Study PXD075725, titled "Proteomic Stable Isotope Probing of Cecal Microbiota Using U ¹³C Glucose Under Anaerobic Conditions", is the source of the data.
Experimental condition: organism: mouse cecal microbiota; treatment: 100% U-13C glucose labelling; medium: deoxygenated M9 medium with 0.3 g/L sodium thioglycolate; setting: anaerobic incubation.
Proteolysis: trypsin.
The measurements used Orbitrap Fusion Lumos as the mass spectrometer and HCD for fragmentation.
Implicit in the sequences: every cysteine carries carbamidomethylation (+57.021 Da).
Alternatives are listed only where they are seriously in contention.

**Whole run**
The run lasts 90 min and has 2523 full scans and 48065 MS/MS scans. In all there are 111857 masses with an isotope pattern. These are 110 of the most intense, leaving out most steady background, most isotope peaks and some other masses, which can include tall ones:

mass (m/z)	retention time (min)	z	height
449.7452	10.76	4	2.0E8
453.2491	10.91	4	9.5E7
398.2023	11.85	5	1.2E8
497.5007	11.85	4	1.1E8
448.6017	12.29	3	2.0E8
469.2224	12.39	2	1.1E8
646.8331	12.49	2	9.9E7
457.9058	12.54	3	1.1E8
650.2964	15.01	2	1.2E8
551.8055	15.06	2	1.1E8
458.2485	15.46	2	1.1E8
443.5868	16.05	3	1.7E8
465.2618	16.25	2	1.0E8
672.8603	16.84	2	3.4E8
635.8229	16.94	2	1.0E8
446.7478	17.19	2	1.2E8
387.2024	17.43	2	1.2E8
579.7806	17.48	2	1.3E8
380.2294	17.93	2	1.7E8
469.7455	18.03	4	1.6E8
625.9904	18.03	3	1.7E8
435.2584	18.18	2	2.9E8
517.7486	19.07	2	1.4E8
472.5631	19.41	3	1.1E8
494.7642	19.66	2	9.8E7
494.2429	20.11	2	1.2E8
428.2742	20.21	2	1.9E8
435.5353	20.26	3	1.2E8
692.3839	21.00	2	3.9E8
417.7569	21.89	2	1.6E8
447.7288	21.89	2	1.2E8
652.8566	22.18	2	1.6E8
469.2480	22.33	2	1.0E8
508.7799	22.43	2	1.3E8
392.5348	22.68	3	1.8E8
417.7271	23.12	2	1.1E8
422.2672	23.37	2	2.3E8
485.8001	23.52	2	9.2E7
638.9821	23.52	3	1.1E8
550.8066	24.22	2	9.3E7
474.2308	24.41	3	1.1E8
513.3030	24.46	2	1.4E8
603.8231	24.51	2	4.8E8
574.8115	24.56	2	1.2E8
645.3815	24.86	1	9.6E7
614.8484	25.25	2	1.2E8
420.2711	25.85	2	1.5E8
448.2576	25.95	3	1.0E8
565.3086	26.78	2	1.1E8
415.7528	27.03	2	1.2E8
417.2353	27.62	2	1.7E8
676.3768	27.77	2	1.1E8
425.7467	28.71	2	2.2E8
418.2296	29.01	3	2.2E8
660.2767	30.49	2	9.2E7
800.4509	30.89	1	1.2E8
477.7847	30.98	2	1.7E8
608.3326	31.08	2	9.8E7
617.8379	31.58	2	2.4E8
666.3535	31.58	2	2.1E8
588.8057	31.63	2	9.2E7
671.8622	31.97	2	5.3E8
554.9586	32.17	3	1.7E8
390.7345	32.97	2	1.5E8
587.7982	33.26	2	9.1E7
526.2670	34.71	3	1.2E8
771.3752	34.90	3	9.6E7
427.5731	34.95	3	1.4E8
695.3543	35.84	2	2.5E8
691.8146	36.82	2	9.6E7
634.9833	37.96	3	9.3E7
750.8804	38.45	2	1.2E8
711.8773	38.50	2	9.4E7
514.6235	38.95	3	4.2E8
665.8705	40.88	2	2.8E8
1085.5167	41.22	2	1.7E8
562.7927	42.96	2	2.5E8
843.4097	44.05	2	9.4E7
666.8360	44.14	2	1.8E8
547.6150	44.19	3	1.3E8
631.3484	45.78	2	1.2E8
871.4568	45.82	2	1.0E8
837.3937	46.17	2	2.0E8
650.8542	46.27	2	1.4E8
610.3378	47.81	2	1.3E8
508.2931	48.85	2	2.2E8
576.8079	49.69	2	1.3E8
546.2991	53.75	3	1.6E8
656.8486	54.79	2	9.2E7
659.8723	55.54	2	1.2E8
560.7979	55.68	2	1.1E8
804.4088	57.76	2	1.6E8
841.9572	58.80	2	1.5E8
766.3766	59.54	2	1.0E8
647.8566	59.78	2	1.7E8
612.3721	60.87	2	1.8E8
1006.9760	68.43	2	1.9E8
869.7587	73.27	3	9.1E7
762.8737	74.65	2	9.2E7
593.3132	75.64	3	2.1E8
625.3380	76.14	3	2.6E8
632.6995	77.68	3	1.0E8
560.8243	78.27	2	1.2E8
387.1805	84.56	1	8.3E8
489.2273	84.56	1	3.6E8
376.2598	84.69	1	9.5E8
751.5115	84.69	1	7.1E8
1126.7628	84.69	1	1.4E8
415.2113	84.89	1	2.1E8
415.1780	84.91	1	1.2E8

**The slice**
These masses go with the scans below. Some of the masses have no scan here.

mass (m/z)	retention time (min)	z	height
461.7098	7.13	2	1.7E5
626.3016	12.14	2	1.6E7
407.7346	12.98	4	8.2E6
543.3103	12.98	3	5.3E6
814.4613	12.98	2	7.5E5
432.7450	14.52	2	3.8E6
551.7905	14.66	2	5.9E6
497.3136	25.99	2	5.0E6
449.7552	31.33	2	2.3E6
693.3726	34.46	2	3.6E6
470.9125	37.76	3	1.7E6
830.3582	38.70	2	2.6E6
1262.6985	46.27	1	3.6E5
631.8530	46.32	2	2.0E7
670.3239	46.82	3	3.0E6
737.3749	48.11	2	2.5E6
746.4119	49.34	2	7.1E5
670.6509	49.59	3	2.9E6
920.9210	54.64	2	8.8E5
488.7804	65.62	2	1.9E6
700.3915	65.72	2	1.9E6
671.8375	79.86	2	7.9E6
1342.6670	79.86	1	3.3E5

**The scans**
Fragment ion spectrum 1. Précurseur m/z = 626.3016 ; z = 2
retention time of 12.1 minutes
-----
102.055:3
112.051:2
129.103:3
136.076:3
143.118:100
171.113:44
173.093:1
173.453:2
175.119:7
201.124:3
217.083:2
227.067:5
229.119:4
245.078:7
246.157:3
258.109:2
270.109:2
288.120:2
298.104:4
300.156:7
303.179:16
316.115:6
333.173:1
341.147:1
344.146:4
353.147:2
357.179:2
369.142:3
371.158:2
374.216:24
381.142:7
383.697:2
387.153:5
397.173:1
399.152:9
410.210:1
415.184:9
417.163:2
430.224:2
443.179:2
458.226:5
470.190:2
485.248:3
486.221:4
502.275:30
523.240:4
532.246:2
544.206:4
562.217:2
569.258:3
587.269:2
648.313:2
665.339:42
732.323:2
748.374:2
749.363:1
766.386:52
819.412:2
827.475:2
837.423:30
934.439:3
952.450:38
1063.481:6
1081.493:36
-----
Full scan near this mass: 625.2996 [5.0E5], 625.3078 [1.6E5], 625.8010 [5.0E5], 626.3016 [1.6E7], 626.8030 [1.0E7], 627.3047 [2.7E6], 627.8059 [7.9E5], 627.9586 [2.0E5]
Labelled peaks: 175.12 = y1 +R | 246.16 = y2 +A | 303.18 = y3 +G | 374.22 = y4 +A | 502.28 = y5 +Q | 665.34 = y6 +Y | 333.17 = y6(2+) | 766.39 = y7 +T | 383.70 = y7(2+) | 837.42 = y8 +A | 952.45 = y9 +D | 1081.49 = y10 +E | 171.11 = b2 +AV | 300.16 = b3 +E | 415.18 = b4 +D | 486.22 = b5 +A | 587.27 = b6 +T | 485.25 = y5-NH3 | 648.31 = y6-NH3 | 748.37 = y7-H2O | 749.36 = y7-NH3 | 819.41 = y8-H2O | 410.21 = y8-H2O(2+) | 934.44 = y9-H2O | 1063.48 = y10-H2O | 532.25 = y10-H2O(2+) | 397.17 = b4-H2O | 569.26 = b6-H2O | 732.32 = b7-H2O | 143.12 = a2 | 458.23 = a5 | 173.09 = internal-AT | 201.12 = internal-VE-CO | 217.08 = internal-ED-CO | 227.07 = internal-ED-H2O | 229.12 = internal-VE | 245.08 = internal-ED | 270.11 = internal-DAT-H2O | 288.12 = internal-DAT | 298.10 = internal-EDA-H2O | 316.12 = internal-EDA | 344.15 = internal-VED | 417.16 = internal-EDAT | 102.06 = Imm-E | 136.08 = Imm-Y
Suggested sequence: AVEDATYQAGAR
Confidence: near certain, 99%
Other candidates: -

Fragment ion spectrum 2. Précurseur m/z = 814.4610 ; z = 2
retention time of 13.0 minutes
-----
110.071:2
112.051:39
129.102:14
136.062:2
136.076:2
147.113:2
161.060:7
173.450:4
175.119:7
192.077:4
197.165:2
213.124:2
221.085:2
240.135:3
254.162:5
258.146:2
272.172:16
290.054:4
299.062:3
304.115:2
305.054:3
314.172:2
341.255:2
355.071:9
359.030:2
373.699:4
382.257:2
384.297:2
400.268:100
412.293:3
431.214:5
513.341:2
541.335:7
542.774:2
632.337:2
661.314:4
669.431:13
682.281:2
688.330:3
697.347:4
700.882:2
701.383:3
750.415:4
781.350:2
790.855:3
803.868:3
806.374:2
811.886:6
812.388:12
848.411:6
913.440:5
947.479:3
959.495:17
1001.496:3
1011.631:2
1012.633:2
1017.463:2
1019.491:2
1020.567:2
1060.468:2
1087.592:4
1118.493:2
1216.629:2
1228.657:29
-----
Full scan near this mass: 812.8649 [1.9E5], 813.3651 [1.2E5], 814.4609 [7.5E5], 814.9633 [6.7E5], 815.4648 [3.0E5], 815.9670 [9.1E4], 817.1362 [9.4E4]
Labelled peaks: 147.11 = y1 +K | 400.27 = y3 +PR | 959.50 = y8 | 1087.59 = y9 +K | 1216.63 = y10 +E | 700.88 = y12(2+) +LA | 750.42 = y13(2+) +V | 341.26 = b3 +KVL | 412.29 = b4 +A | 541.34 = b5 +E | 669.43 = b6 +K | 1228.66 = b11 | 129.10 = y1-H2O | 382.26 = y3-H2O | 384.30 = a4 | 513.34 = a5 | 240.14 = internal-EK-H2O | 254.16 = internal-PR | 258.15 = internal-EK | 314.17 = internal-LAE | 701.38 = y12(2+) 13C
Suggested sequence: KVLAEKPAEFDPRK
Confidence: near certain, 99%
Other candidates: -

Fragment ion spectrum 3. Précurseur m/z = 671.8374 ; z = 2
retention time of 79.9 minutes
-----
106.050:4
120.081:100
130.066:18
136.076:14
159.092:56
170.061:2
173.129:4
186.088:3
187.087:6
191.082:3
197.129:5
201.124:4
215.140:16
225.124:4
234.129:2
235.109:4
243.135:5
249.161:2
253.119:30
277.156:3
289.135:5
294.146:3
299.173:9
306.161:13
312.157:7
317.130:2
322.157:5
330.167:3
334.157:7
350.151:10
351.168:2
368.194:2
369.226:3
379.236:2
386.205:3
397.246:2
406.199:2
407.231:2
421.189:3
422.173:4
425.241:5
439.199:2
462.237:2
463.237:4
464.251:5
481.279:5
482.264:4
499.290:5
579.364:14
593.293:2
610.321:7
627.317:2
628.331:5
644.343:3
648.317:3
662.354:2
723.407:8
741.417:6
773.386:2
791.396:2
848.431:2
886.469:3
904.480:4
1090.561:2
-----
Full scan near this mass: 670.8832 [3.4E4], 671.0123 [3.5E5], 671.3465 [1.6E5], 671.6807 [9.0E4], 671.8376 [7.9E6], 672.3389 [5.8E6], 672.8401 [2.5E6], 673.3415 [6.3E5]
Labelled peaks: 106.05 = y1 +S | 253.12 = y2 +F | 439.20 = y3 +W | 243.14 = b2 +EL | 330.17 = b3 +S | 628.33 = b6 +LGQ | 741.42 = b7 +L | 904.48 = b8 +Y | 1090.56 = b9 +W | 235.11 = y2-H2O | 421.19 = y3-H2O | 225.12 = b2-H2O | 312.16 = b3-H2O | 425.24 = b4-H2O | 482.26 = b5-H2O | 610.32 = b6-H2O | 723.41 = b7-H2O | 886.47 = b8-H2O | 215.14 = a2 | 173.13 = internal-LS-CO | 186.09 = internal-GQ | 201.12 = internal-LS | 249.16 = internal-LY-CO | 277.16 = internal-LY | 299.17 = internal-LGQ | 306.16 = internal-WF-CO | 322.16 = internal-YW-CO | 334.16 = internal-WF | 350.15 = internal-YW | 386.21 = internal-SLGQ | 462.24 = internal-GQLY | 463.24 = internal-LYW | 120.08 = Imm-F | 136.08 = Imm-Y | 159.09 = Imm-W
Suggested sequence: ELSLGQLYWFS
Confidence: near certain, 99%
Other candidates: -

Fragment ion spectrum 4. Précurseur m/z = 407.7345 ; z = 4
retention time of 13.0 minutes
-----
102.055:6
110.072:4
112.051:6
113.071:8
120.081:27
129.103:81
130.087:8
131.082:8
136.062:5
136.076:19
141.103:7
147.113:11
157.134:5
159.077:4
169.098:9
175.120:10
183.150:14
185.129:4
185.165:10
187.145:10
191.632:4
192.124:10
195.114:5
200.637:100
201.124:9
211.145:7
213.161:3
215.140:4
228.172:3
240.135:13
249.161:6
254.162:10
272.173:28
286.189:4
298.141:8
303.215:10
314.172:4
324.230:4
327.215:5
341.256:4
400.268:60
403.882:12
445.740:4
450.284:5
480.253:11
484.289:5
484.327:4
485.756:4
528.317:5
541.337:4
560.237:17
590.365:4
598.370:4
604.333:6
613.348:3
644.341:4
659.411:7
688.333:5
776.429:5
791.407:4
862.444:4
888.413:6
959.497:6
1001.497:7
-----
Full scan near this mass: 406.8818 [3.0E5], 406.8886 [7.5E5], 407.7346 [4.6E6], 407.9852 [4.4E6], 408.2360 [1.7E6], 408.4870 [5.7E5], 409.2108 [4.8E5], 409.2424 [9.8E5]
The same neutral mass as scan 2, at another charge and at about the same time. Recurring here: scan 2's b3, b5, y1, y3 and y8.
Labelled peaks: 147.11 = y1 +K | 303.22 = y2 +R | 400.27 = y3 +P | 200.64 = y3(2+) | 791.41 = y6 +EFD | 862.44 = y7 +A | 959.50 = y8 +P | 480.25 = y8(2+) | 644.34 = y11(2+) +AEK | 228.17 = b2 +KV | 341.26 = b3 +L | 541.34 = b5 +AE | 129.10 = y1-H2O | 130.09 = y1-NH3 | 286.19 = y2-NH3 | 192.12 = y3-NH3(2+) | 211.15 = b2-NH3 | 324.23 = b3-NH3 | 141.10 = internal-PA-CO | 157.13 = internal-LA-CO | 169.10 = internal-PA | 185.13 = internal-LA | 185.17 = internal-VL-CO | 213.16 = internal-VL | 254.16 = internal-PR | 298.14 = internal-PAE | 314.17 = internal-LAE | 560.24 = internal-PAEFD | 102.06 = Imm-E | 120.08 = Imm-F
Suggested sequence: KVLAEKPAEFDPRK
Confidence: near certain, 99%
Other candidates: -

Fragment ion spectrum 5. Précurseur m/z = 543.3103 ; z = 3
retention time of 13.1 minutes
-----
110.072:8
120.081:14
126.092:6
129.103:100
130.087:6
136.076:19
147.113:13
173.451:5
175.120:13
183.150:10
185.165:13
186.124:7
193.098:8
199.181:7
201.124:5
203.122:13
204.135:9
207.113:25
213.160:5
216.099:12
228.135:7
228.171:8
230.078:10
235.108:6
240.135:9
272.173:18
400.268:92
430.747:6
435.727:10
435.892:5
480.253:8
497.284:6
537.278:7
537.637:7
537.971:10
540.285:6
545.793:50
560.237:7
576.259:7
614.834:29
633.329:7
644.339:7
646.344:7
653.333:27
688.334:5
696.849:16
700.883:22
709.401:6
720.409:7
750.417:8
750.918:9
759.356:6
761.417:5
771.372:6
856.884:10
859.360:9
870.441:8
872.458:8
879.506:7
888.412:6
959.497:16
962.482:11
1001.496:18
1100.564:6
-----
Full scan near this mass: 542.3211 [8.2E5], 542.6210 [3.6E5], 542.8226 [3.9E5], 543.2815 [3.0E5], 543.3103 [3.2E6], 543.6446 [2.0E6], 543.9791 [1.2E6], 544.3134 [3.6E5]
Same neutral mass as scan 4, in a different charge state and at about the same time. Recurring here: that scan's b2, y1, y3, y8, y8(2+) and y11(2+).
Labelled peaks: 147.11 = y1 +K | 400.27 = y3 +PR | 959.50 = y8 | 480.25 = y8(2+) | 644.34 = y11(2+) +AEK | 700.88 = y12(2+) +L | 750.42 = y13(2+) +V | 228.17 = b2 +KV | 614.83 = b11(2+) | 129.10 = y1-H2O | 130.09 = y1-NH3 | 497.28 = y4-H2O | 537.64 = prec-NH3(3+) | 560.24 = internal-PAEFD | 120.08 = Imm-F | 537.97 = prec-NH3(3+) 13C | 750.92 = y13(2+) 13C
Suggested sequence: KVLAEKPAEFDPRK
Confidence: very likely, 90%
Other candidates: -

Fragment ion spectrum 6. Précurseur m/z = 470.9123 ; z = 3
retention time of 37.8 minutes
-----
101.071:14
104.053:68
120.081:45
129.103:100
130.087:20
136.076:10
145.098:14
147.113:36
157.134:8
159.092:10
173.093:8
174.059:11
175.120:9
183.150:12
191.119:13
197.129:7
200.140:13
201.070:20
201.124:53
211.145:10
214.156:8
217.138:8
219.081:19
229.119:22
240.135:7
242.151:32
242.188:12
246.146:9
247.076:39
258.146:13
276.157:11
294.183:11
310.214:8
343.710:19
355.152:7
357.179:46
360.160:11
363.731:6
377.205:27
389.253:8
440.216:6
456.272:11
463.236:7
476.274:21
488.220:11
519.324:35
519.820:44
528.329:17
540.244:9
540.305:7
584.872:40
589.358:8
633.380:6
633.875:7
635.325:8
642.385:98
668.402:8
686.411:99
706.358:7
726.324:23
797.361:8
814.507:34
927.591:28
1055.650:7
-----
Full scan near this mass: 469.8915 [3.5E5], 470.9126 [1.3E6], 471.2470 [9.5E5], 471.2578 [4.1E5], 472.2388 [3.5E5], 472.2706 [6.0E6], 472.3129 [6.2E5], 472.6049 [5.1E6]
Labelled peaks: 175.12 = y1 +R | 173.09 = b2 +TA | 145.10 = a2 | 104.05 = Imm-M | 120.08 = Imm-F
Suggested sequence: TALMEACIAFKR
Confidence: toss-up, 60%
Other candidates: -

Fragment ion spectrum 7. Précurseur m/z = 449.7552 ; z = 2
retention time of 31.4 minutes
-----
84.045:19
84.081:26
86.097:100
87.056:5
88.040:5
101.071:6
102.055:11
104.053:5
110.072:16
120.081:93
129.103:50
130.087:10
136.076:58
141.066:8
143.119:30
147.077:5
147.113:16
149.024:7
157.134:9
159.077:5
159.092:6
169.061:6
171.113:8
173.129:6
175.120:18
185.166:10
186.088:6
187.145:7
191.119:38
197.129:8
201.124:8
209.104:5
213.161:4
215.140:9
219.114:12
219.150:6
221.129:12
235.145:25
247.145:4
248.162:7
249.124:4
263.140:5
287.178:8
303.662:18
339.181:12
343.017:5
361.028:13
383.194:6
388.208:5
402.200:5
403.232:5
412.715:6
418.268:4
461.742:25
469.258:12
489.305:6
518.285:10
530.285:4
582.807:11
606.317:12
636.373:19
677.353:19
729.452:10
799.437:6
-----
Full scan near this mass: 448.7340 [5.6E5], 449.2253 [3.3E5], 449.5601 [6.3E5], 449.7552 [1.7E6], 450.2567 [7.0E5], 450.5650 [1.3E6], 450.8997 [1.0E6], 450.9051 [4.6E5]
Labelled peaks: 147.11 = y1 +K | 248.16 = y2 +T | 418.27 = y4 +GL | 489.31 = y5 +A | 636.37 = y6 +F | 799.44 = y7 +Y | 263.14 = b2 +VY | 129.10 = y1-H2O | 130.09 = y1-NH3 | 201.12 = y4-NH3(2+) | 235.15 = a2 | 84.08 = Imm-K-NH3 | 86.10 = Imm-L/I | 120.08 = Imm-F | 136.08 = Imm-Y
Suggested sequence: VYFAGLTK
Confidence: very likely, 90%
Other candidates: -

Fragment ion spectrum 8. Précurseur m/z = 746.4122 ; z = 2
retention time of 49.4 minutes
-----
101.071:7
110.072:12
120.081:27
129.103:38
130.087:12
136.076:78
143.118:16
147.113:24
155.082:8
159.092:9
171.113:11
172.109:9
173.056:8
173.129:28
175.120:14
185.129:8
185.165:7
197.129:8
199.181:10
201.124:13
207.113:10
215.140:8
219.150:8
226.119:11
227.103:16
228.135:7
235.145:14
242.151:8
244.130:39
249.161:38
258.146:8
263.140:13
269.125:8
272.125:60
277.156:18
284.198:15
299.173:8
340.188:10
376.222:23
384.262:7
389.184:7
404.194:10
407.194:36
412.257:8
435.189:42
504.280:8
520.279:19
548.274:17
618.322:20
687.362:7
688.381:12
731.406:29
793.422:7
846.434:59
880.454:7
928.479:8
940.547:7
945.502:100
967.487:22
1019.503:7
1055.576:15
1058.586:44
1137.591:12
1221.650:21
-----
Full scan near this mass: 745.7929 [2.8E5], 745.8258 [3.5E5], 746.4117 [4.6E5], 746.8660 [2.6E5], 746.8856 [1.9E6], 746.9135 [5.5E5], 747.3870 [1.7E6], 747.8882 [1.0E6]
Labelled peaks: 147.11 = y1 +K | 793.42 = y8 | 880.45 = y9 +S | 967.49 = y10 +S | 1137.59 = y12 +GI | 171.11 = b2 +GI | 284.20 = b3 +L | 412.26 = b5 +AG | 129.10 = y1-H2O | 130.09 = y1-NH3 | 201.12 = y2-NH3 | 143.12 = a2 | 384.26 = a5 | 136.08 = Imm-Y
Suggested sequence: GILAGISSGANYVAAK
Confidence: near certain, 99%
Other candidates: -

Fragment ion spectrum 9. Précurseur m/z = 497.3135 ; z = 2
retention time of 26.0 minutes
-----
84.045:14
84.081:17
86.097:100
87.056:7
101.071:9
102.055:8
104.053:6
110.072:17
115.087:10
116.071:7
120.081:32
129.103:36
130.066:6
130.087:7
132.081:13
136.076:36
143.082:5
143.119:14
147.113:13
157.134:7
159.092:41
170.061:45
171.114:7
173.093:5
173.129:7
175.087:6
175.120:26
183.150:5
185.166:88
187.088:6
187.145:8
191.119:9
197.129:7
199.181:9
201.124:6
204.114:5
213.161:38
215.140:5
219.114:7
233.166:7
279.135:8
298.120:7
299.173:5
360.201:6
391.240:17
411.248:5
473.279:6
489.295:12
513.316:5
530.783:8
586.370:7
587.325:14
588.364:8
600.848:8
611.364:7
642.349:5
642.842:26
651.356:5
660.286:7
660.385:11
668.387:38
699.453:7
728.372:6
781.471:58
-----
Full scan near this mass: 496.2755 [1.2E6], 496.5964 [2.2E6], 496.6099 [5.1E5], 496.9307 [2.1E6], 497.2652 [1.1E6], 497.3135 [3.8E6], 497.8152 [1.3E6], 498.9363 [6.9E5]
Labelled peaks: 175.12 = y1 +R | 411.25 = y3 +VH | 611.36 = y5 +SL | 668.39 = y6 +G | 781.47 = y7 +L | 391.24 = y7(2+) | 213.16 = b2 +VI | 651.36 = y6-NH3 | 185.17 = a2 | 143.12 = internal-LG-CO | 171.11 = internal-LG | 173.13 = internal-SL-CO | 201.12 = internal-SL | 86.10 = Imm-L/I | 110.07 = Imm-H
Suggested sequence: VILGSLVHR
Confidence: near certain, 98%
Other candidates: -

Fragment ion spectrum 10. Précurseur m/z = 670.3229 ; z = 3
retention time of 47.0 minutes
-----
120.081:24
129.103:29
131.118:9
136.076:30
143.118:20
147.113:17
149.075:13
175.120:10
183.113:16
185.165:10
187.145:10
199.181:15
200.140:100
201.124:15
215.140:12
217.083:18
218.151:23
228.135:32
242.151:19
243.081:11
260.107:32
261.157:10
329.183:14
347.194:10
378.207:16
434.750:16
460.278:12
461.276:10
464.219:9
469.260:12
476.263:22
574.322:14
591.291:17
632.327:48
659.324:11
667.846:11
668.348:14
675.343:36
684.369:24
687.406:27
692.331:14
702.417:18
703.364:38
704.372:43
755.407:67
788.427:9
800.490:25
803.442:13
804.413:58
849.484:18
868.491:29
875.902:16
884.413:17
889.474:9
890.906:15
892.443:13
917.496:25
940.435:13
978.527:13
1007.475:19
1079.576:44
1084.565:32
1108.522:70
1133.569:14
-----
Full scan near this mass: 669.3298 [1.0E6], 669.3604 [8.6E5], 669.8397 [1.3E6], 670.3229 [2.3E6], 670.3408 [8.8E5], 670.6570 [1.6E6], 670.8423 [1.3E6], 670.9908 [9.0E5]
Labelled peaks: 175.12 = y1 +R | 476.26 = y4 +GFP | 591.29 = y5 +D | 704.37 = y6 +L | 803.44 = y7 +V | 884.41 = y15(2+) | 242.15 = b2 +IQ | 875.90 = y15-NH3(2+) | 120.08 = Imm-F
Suggested sequence: IQQDDCKNGFVLDGFPR
Confidence: very likely, 90%
Other candidates: -
Likely interfering peptide: MQTEFGLASIGGK [z=2] - 147.11 = y1 | 260.11 = b2 | 261.16 = y3 | 461.28 = y5 | 702.42 = y8 | 849.48 = y9 | 978.53 = y10 | 1079.58 = y11

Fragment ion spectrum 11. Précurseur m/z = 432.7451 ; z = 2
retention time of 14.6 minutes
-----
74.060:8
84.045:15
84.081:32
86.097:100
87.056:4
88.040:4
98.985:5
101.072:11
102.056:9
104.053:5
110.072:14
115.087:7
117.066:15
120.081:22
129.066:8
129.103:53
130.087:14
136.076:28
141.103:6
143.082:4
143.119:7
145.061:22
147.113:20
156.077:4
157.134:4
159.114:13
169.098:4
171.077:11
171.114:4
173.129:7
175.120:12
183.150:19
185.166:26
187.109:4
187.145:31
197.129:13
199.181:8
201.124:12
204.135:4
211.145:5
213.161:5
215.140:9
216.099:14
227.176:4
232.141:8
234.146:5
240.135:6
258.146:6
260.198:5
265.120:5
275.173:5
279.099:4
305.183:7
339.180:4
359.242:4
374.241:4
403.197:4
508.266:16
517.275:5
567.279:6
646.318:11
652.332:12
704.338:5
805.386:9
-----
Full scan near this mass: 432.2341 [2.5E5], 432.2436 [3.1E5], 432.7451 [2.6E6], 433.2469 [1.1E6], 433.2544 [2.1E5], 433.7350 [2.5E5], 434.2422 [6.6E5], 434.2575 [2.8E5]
Labelled peaks: 147.11 = y1 +K | 275.17 = y2 +Q | 374.24 = y3 +V | 652.33 = y5 +DY | 213.16 = b2 +LV | 129.10 = y1-H2O | 130.09 = y1-NH3 | 258.15 = y2-NH3 | 185.17 = a2 | 84.05 = Imm-Q-NH3 | 84.08 = Imm-K-NH3 | 86.10 = Imm-L/I | 88.04 = Imm-D | 101.07 = Imm-Q | 136.08 = Imm-Y
Suggested sequence: LVDYVQK
Confidence: toss-up, 45%
Other candidates: -

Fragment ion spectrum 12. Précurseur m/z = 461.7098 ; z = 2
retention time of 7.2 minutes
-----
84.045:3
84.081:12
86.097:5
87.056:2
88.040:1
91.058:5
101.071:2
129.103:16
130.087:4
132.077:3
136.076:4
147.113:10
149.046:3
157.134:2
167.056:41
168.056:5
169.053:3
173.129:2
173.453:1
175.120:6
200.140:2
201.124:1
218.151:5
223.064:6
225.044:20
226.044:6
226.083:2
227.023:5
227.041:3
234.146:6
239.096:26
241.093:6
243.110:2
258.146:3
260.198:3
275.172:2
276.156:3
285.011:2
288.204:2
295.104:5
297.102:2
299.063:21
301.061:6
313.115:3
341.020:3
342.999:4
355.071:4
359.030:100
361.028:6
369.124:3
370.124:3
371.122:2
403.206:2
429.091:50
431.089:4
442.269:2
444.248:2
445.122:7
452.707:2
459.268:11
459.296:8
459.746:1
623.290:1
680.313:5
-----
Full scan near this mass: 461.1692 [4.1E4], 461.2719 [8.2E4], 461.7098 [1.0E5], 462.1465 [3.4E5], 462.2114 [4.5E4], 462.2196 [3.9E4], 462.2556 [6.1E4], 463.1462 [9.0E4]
Labelled peaks: 175.12 = y1 +R | 403.21 = y3 +NN | 623.29 = y5 +GY | 680.31 = y6 +G | 243.11 = b2 +NQ | 226.08 = b2-NH3 | 87.06 = a1 | 452.71 = prec-H2O(2+) | 84.05 = Imm-Q-NH3 | 101.07 = Imm-Q | 136.08 = Imm-Y
Suggested sequence: NQGGYNNR
Confidence: long shot, 20%
Other candidates: QGGYNNNR, long shot, 5%
Another sequence also explains some of the peaks.

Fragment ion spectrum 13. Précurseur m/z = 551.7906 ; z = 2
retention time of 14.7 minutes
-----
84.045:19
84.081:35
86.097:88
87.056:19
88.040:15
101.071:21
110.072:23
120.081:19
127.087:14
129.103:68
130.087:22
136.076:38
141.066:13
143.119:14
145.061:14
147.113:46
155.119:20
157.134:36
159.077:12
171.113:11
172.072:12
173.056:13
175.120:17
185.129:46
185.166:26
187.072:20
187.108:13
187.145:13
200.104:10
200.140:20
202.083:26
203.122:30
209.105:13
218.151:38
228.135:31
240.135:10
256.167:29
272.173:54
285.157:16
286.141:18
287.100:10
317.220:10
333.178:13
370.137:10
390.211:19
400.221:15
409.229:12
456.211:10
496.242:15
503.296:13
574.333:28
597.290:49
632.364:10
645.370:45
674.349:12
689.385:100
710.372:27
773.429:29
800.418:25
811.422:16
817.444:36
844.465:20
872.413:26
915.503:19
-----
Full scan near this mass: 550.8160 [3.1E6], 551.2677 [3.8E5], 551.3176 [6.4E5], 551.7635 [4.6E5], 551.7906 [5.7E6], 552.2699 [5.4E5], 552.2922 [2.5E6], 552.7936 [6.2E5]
Labelled peaks: 147.11 = y1 +K | 317.22 = y3 +AV | 632.36 = y6 +SVE | 689.39 = y7 +G | 817.44 = y8 +Q | 409.23 = y8(2+) | 187.07 = b2 +AD | 286.14 = b3 +V | 129.10 = y1-H2O | 130.09 = y1-NH3 | 800.42 = y8-NH3 | 400.22 = y8-H2O(2+) | 159.08 = a2 | 285.16 = internal-VQG | 84.05 = Imm-E-H2O | 84.08 = Imm-K-NH3 | 88.04 = Imm-D | 101.07 = Imm-Q
Suggested sequence: ADVQGSVEAVK
Confidence: very likely, 95%
Other candidates: -

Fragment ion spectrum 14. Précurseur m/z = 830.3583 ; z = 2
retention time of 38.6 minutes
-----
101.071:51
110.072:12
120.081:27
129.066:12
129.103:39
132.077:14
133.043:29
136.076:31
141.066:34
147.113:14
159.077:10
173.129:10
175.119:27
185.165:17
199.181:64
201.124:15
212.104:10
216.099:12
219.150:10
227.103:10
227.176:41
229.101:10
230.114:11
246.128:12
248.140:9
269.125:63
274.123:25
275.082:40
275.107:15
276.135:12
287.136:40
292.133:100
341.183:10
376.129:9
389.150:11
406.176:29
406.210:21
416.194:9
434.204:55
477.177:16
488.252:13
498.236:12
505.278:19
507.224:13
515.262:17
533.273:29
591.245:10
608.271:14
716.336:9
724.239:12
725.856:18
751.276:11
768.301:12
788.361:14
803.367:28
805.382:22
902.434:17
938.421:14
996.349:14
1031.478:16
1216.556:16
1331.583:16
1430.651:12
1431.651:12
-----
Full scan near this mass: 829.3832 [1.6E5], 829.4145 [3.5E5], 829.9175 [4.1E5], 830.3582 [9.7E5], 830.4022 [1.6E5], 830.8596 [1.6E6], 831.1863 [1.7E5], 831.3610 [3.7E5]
Labelled peaks: 292.13 = y2 +CL | 406.18 = y3 +N | 507.22 = y4 +T | 608.27 = y5 +T | 768.30 = y6 +C | 159.08 = b2 +GT | 287.14 = b3 +Q | 434.20 = b4 +F | 533.27 = b5 +V | 805.38 = b8 +SNA | 274.12 = y2-H2O | 389.15 = y3-NH3 | 591.25 = y5-NH3 | 751.28 = y6-NH3 | 141.07 = b2-H2O | 269.13 = b3-H2O | 416.19 = b4-H2O | 515.26 = b5-H2O | 716.34 = b7-H2O | 788.36 = b8-NH3 | 406.21 = a4 | 505.28 = a5 | 376.13 = internal-TNC | 477.18 = internal-CTTN | 101.07 = Imm-Q | 120.08 = Imm-F | 133.04 = Imm-C(cam)
Suggested sequence: GTQFVSNASCTTNCL
Confidence: near certain, 99%
Other candidates: -

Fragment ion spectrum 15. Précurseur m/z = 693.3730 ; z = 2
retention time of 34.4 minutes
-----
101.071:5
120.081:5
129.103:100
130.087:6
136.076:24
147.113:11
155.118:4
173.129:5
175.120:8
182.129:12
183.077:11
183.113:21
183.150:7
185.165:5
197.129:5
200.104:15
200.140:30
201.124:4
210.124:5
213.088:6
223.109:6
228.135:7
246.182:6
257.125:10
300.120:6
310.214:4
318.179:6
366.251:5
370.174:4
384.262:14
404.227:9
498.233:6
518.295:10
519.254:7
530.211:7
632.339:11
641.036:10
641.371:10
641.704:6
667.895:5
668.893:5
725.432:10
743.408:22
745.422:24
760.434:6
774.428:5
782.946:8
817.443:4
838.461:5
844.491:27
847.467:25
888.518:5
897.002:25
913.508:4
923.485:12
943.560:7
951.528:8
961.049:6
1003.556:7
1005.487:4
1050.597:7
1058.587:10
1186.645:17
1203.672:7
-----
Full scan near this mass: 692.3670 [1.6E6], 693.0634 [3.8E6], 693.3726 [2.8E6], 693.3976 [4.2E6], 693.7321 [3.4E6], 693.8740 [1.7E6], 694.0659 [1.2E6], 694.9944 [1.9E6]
Labelled peaks: 175.12 = y1 +R | 404.23 = y4 +TAG | 519.25 = y5 +D | 632.34 = y6 +I | 745.42 = y7 +I | 844.49 = y8 +V | 943.56 = y9 +V | 1058.59 = y10 +D | 1186.65 = y12 +GA | 200.10 = b2 +AQ | 257.13 = b3 +G | 183.08 = b2-NH3 | 101.07 = Imm-Q
Suggested sequence: AQGADVVIIDTAGR
Confidence: near certain, 99%
Other candidates: -

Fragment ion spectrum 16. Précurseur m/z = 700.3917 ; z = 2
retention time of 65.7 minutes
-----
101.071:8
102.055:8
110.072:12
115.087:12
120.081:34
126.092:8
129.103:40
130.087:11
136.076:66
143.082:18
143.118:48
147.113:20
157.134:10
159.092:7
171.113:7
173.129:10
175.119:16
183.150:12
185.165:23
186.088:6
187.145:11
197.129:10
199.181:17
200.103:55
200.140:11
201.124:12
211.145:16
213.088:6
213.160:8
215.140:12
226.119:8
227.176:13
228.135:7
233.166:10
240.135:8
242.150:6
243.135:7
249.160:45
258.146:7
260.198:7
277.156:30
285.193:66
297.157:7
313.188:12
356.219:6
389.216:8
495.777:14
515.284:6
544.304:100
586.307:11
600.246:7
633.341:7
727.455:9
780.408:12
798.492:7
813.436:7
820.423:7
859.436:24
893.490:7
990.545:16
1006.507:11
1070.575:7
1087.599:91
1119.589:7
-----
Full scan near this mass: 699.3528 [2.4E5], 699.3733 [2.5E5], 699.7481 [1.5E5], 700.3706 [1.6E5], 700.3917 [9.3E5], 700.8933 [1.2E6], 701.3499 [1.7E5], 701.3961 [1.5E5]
Labelled peaks: 147.11 = y1 +K | 389.22 = y3 +NQ | 633.34 = y5 +MI | 780.41 = y6 +F | 893.49 = y7 +L | 990.55 = y8 +P | 495.78 = y8(2+) | 1087.60 = y9 +P | 544.30 = y9(2+) | 143.08 = b2 +AA | 200.10 = b3 +G | 313.19 = b4 +I | 129.10 = y1-H2O | 130.09 = y1-NH3 | 258.15 = y2-NH3 | 1070.58 = y9-NH3 | 115.09 = a2 | 285.19 = a4 | 242.15 = internal-AGI | 586.31 = internal-PPLFM | 101.07 = Imm-Q | 120.08 = Imm-F
Suggested sequence: AAGIPPLFMINQK
Confidence: near certain, 99%
Other candidates: -

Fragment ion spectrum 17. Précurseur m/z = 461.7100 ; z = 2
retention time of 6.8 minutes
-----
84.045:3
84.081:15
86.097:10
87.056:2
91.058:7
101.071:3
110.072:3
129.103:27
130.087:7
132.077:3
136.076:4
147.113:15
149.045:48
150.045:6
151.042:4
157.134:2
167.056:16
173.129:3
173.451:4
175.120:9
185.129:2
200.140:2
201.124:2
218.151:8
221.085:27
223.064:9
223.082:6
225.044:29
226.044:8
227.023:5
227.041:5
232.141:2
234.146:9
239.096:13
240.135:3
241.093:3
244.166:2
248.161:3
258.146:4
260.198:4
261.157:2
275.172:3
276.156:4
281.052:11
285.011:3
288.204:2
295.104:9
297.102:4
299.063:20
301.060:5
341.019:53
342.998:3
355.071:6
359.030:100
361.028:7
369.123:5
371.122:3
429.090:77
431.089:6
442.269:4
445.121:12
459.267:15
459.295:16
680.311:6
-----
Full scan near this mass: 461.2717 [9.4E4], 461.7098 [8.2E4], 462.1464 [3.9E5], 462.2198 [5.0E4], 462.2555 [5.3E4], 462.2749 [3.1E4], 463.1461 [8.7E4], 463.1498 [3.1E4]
Labelled peaks: no ion series assigned
Suggested sequence: not identified

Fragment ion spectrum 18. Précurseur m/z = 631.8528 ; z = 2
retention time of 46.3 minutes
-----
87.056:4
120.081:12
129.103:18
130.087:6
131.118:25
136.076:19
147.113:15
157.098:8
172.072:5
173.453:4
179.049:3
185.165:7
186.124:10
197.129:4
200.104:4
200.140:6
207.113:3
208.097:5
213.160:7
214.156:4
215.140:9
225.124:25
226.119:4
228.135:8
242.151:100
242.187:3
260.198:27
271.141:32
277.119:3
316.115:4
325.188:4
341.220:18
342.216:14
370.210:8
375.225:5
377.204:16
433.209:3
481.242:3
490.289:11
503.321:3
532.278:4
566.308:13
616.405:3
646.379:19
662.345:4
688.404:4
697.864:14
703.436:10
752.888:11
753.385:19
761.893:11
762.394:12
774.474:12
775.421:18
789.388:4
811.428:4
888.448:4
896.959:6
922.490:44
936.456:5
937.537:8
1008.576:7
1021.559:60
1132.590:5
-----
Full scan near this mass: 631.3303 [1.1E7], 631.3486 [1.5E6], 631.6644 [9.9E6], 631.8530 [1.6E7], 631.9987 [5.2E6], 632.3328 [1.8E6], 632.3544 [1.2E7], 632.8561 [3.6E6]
Labelled peaks: 147.11 = y1 +K | 377.20 = y3 +TE | 490.29 = y4 +I | 646.38 = y6 +GV | 775.42 = y7 +E | 922.49 = y8 +F | 1021.56 = y9 +V | 242.15 = b2 +IQ | 341.22 = b3 +V | 129.10 = y1-H2O | 130.09 = y1-NH3 | 1132.59 = y10-NH3 | 566.31 = y10-H2O(2+) | 225.12 = b2-NH3 | 214.16 = a2 | 157.10 = internal-GV | 185.17 = internal-VI-CO | 197.13 = internal-IT-H2O | 200.14 = internal-QV-CO | 213.16 = internal-VI | 215.14 = internal-IT | 228.14 = internal-QV | 277.12 = internal-FE | 433.21 = internal-VFEG | 120.08 = Imm-F
Suggested sequence: IQVFEGVITEK
Confidence: near certain, 99%
Other candidates: -

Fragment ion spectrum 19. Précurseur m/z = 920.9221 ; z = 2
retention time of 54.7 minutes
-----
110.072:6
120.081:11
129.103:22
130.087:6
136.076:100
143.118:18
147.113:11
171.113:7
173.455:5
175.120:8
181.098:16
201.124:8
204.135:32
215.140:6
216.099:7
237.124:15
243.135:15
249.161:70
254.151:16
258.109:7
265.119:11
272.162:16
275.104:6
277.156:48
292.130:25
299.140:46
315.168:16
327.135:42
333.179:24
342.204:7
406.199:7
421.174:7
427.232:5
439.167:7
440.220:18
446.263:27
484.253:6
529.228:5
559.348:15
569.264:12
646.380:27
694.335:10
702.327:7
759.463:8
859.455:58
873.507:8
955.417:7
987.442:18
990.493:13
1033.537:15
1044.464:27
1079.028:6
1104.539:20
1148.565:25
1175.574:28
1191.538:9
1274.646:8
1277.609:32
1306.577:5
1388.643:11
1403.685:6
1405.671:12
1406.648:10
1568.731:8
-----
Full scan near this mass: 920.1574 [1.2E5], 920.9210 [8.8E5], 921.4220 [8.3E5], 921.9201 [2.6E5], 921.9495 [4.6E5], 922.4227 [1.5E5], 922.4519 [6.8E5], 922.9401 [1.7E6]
Labelled peaks: 427.23 = y4 | 484.25 = y5 +G | 702.33 = y7 +SM | 987.44 = y10 +PGM | 1044.46 = y11 +G | 1191.54 = y12 +F | 171.11 = b2 +GI | 272.16 = b3 +T | 254.15 = b3-H2O | 143.12 = a2 | 110.07 = Imm-H | 120.08 = Imm-F | 136.08 = Imm-Y
Suggested sequence: GITYTNFGPGMSMGHTVA
Confidence: very likely, 90%
Other candidates: -

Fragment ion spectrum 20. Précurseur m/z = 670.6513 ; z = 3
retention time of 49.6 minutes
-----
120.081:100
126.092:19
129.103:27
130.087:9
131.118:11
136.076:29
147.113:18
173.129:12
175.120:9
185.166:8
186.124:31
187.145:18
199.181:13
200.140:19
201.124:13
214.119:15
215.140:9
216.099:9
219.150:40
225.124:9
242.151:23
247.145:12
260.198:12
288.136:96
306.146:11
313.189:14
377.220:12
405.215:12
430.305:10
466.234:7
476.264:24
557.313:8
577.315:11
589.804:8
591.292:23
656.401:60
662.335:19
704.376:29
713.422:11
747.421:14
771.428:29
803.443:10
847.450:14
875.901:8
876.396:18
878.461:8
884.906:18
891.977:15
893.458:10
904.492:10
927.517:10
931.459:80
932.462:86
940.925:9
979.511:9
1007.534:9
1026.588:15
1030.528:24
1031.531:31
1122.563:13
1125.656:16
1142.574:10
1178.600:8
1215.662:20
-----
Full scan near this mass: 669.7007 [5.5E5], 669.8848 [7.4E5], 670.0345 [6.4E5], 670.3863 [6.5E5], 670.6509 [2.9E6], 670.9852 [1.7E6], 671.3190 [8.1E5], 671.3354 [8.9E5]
Against scan 10, this peptide measures about 0.99 Da heavier. The peaks in common include scan 10's b2, y1, y4, y5, y6 and y7. Moved by the same mass, divided by the ion's charge: that scan's y15(2+) to 884.91.
Labelled peaks: 175.12 = y1 +R | 476.26 = y4 +GFP | 591.29 = y5 +D | 704.38 = y6 +L | 803.44 = y7 +V | 1007.53 = y9 +GF | 1122.56 = y10 +N(deam) | 884.91 = y15(2+) | 242.15 = b2 +IQ | 875.90 = y15-H2O(2+) | 876.40 = y15-NH3(2+) | 225.12 = b2-NH3 | 120.08 = Imm-F
Suggested sequence: IQQDDCKN(deam)GFVLDGFPR
Confidence: near certain, 98%
Other candidates: -

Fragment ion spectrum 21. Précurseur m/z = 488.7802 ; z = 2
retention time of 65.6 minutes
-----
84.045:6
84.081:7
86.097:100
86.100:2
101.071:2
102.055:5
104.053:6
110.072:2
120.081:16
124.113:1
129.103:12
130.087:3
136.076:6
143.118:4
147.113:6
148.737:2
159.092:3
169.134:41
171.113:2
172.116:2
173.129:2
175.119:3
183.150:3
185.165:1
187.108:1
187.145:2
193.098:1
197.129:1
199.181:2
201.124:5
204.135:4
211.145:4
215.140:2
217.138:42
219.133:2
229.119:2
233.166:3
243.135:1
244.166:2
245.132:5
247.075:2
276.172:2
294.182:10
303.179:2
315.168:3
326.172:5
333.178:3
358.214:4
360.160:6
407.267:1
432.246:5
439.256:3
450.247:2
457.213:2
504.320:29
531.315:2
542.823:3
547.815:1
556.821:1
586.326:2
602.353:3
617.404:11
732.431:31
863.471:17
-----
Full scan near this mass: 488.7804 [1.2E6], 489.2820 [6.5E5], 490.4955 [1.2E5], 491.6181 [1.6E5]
Labelled peaks: 147.11 = y1 +K | 294.18 = y2 +F | 407.27 = y3 +L | 504.32 = y4 +P | 617.40 = y5 +L | 732.43 = y6 +D | 863.47 = y7 +M | 245.13 = b2 +IM | 360.16 = b3 +D | 129.10 = y1-H2O | 130.09 = y1-NH3 | 276.17 = y2-H2O | 217.14 = a2 | 183.15 = internal-LP-CO | 201.12 = internal-DL-CO | 211.15 = internal-LP | 229.12 = internal-DL | 247.08 = internal-MD | 326.17 = internal-DLP | 358.21 = internal-PLF | 439.26 = internal-DLPL | 457.21 = internal-MDLP | 84.08 = Imm-K-NH3 | 86.10 = Imm-L/I | 104.05 = Imm-M | 120.08 = Imm-F
Suggested sequence: IMDLPLFK
Confidence: near certain, 98%
Other candidates: -

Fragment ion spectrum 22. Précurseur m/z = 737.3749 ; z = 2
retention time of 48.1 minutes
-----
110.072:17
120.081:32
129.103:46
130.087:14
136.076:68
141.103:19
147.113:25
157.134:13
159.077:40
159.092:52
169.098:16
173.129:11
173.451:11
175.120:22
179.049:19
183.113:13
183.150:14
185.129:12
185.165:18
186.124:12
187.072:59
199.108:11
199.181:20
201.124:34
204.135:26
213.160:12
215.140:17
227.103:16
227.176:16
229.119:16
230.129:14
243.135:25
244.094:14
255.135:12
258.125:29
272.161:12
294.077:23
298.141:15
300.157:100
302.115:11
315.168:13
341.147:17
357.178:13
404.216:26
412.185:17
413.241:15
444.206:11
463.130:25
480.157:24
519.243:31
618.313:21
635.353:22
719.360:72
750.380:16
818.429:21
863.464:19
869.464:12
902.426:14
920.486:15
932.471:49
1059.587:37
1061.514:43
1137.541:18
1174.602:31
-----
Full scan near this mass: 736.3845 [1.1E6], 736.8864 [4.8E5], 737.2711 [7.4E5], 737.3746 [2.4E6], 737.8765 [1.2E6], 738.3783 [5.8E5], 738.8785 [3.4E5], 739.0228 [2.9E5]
Labelled peaks: 147.11 = y1 +K | 204.14 = y2 +G | 404.22 = y4 +AE | 519.24 = y5 +D | 618.31 = y6 +V | 719.36 = y7 +T | 818.43 = y8 +V | 932.47 = y9 +N | 1061.51 = y10 +E | 1174.60 = y11 +L | 187.07 = b2 +DA | 300.16 = b3 +L | 413.24 = b4 +L | 129.10 = y1-H2O | 130.09 = y1-NH3 | 186.12 = y2-H2O | 315.17 = y3-H2O | 159.08 = a2 | 272.16 = a3 | 357.18 = internal-LEN
Suggested sequence: DALLENVTVDAEGK
Confidence: near certain, 99%
Other candidates: -

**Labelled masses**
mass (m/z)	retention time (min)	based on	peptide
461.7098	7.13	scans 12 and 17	NQGGYNNR (only a guess)
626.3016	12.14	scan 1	AVEDATYQAGAR
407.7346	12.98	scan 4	KVLAEKPAEFDPRK
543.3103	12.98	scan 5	KVLAEKPAEFDPRK
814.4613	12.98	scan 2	KVLAEKPAEFDPRK
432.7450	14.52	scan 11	LVDYVQK (only a guess)
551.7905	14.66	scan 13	ADVQGSVEAVK
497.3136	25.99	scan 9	VILGSLVHR
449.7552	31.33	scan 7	VYFAGLTK
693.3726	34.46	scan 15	AQGADVVIIDTAGR
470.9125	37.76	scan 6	TALMEACIAFKR (uncertain)
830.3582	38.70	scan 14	GTQFVSNASCTTNCL
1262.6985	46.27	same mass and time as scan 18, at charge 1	IQVFEGVITEK
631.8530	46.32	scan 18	IQVFEGVITEK
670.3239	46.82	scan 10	IQQDDCKNGFVLDGFPR
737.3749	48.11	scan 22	DALLENVTVDAEGK
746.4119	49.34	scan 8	GILAGISSGANYVAAK
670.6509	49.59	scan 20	IQQDDCKN(deam)GFVLDGFPR
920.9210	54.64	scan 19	GITYTNFGPGMSMGHTVA
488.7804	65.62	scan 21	IMDLPLFK
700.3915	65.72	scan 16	AAGIPPLFMINQK
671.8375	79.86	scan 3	ELSLGQLYWFS
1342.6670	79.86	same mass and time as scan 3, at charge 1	ELSLGQLYWFS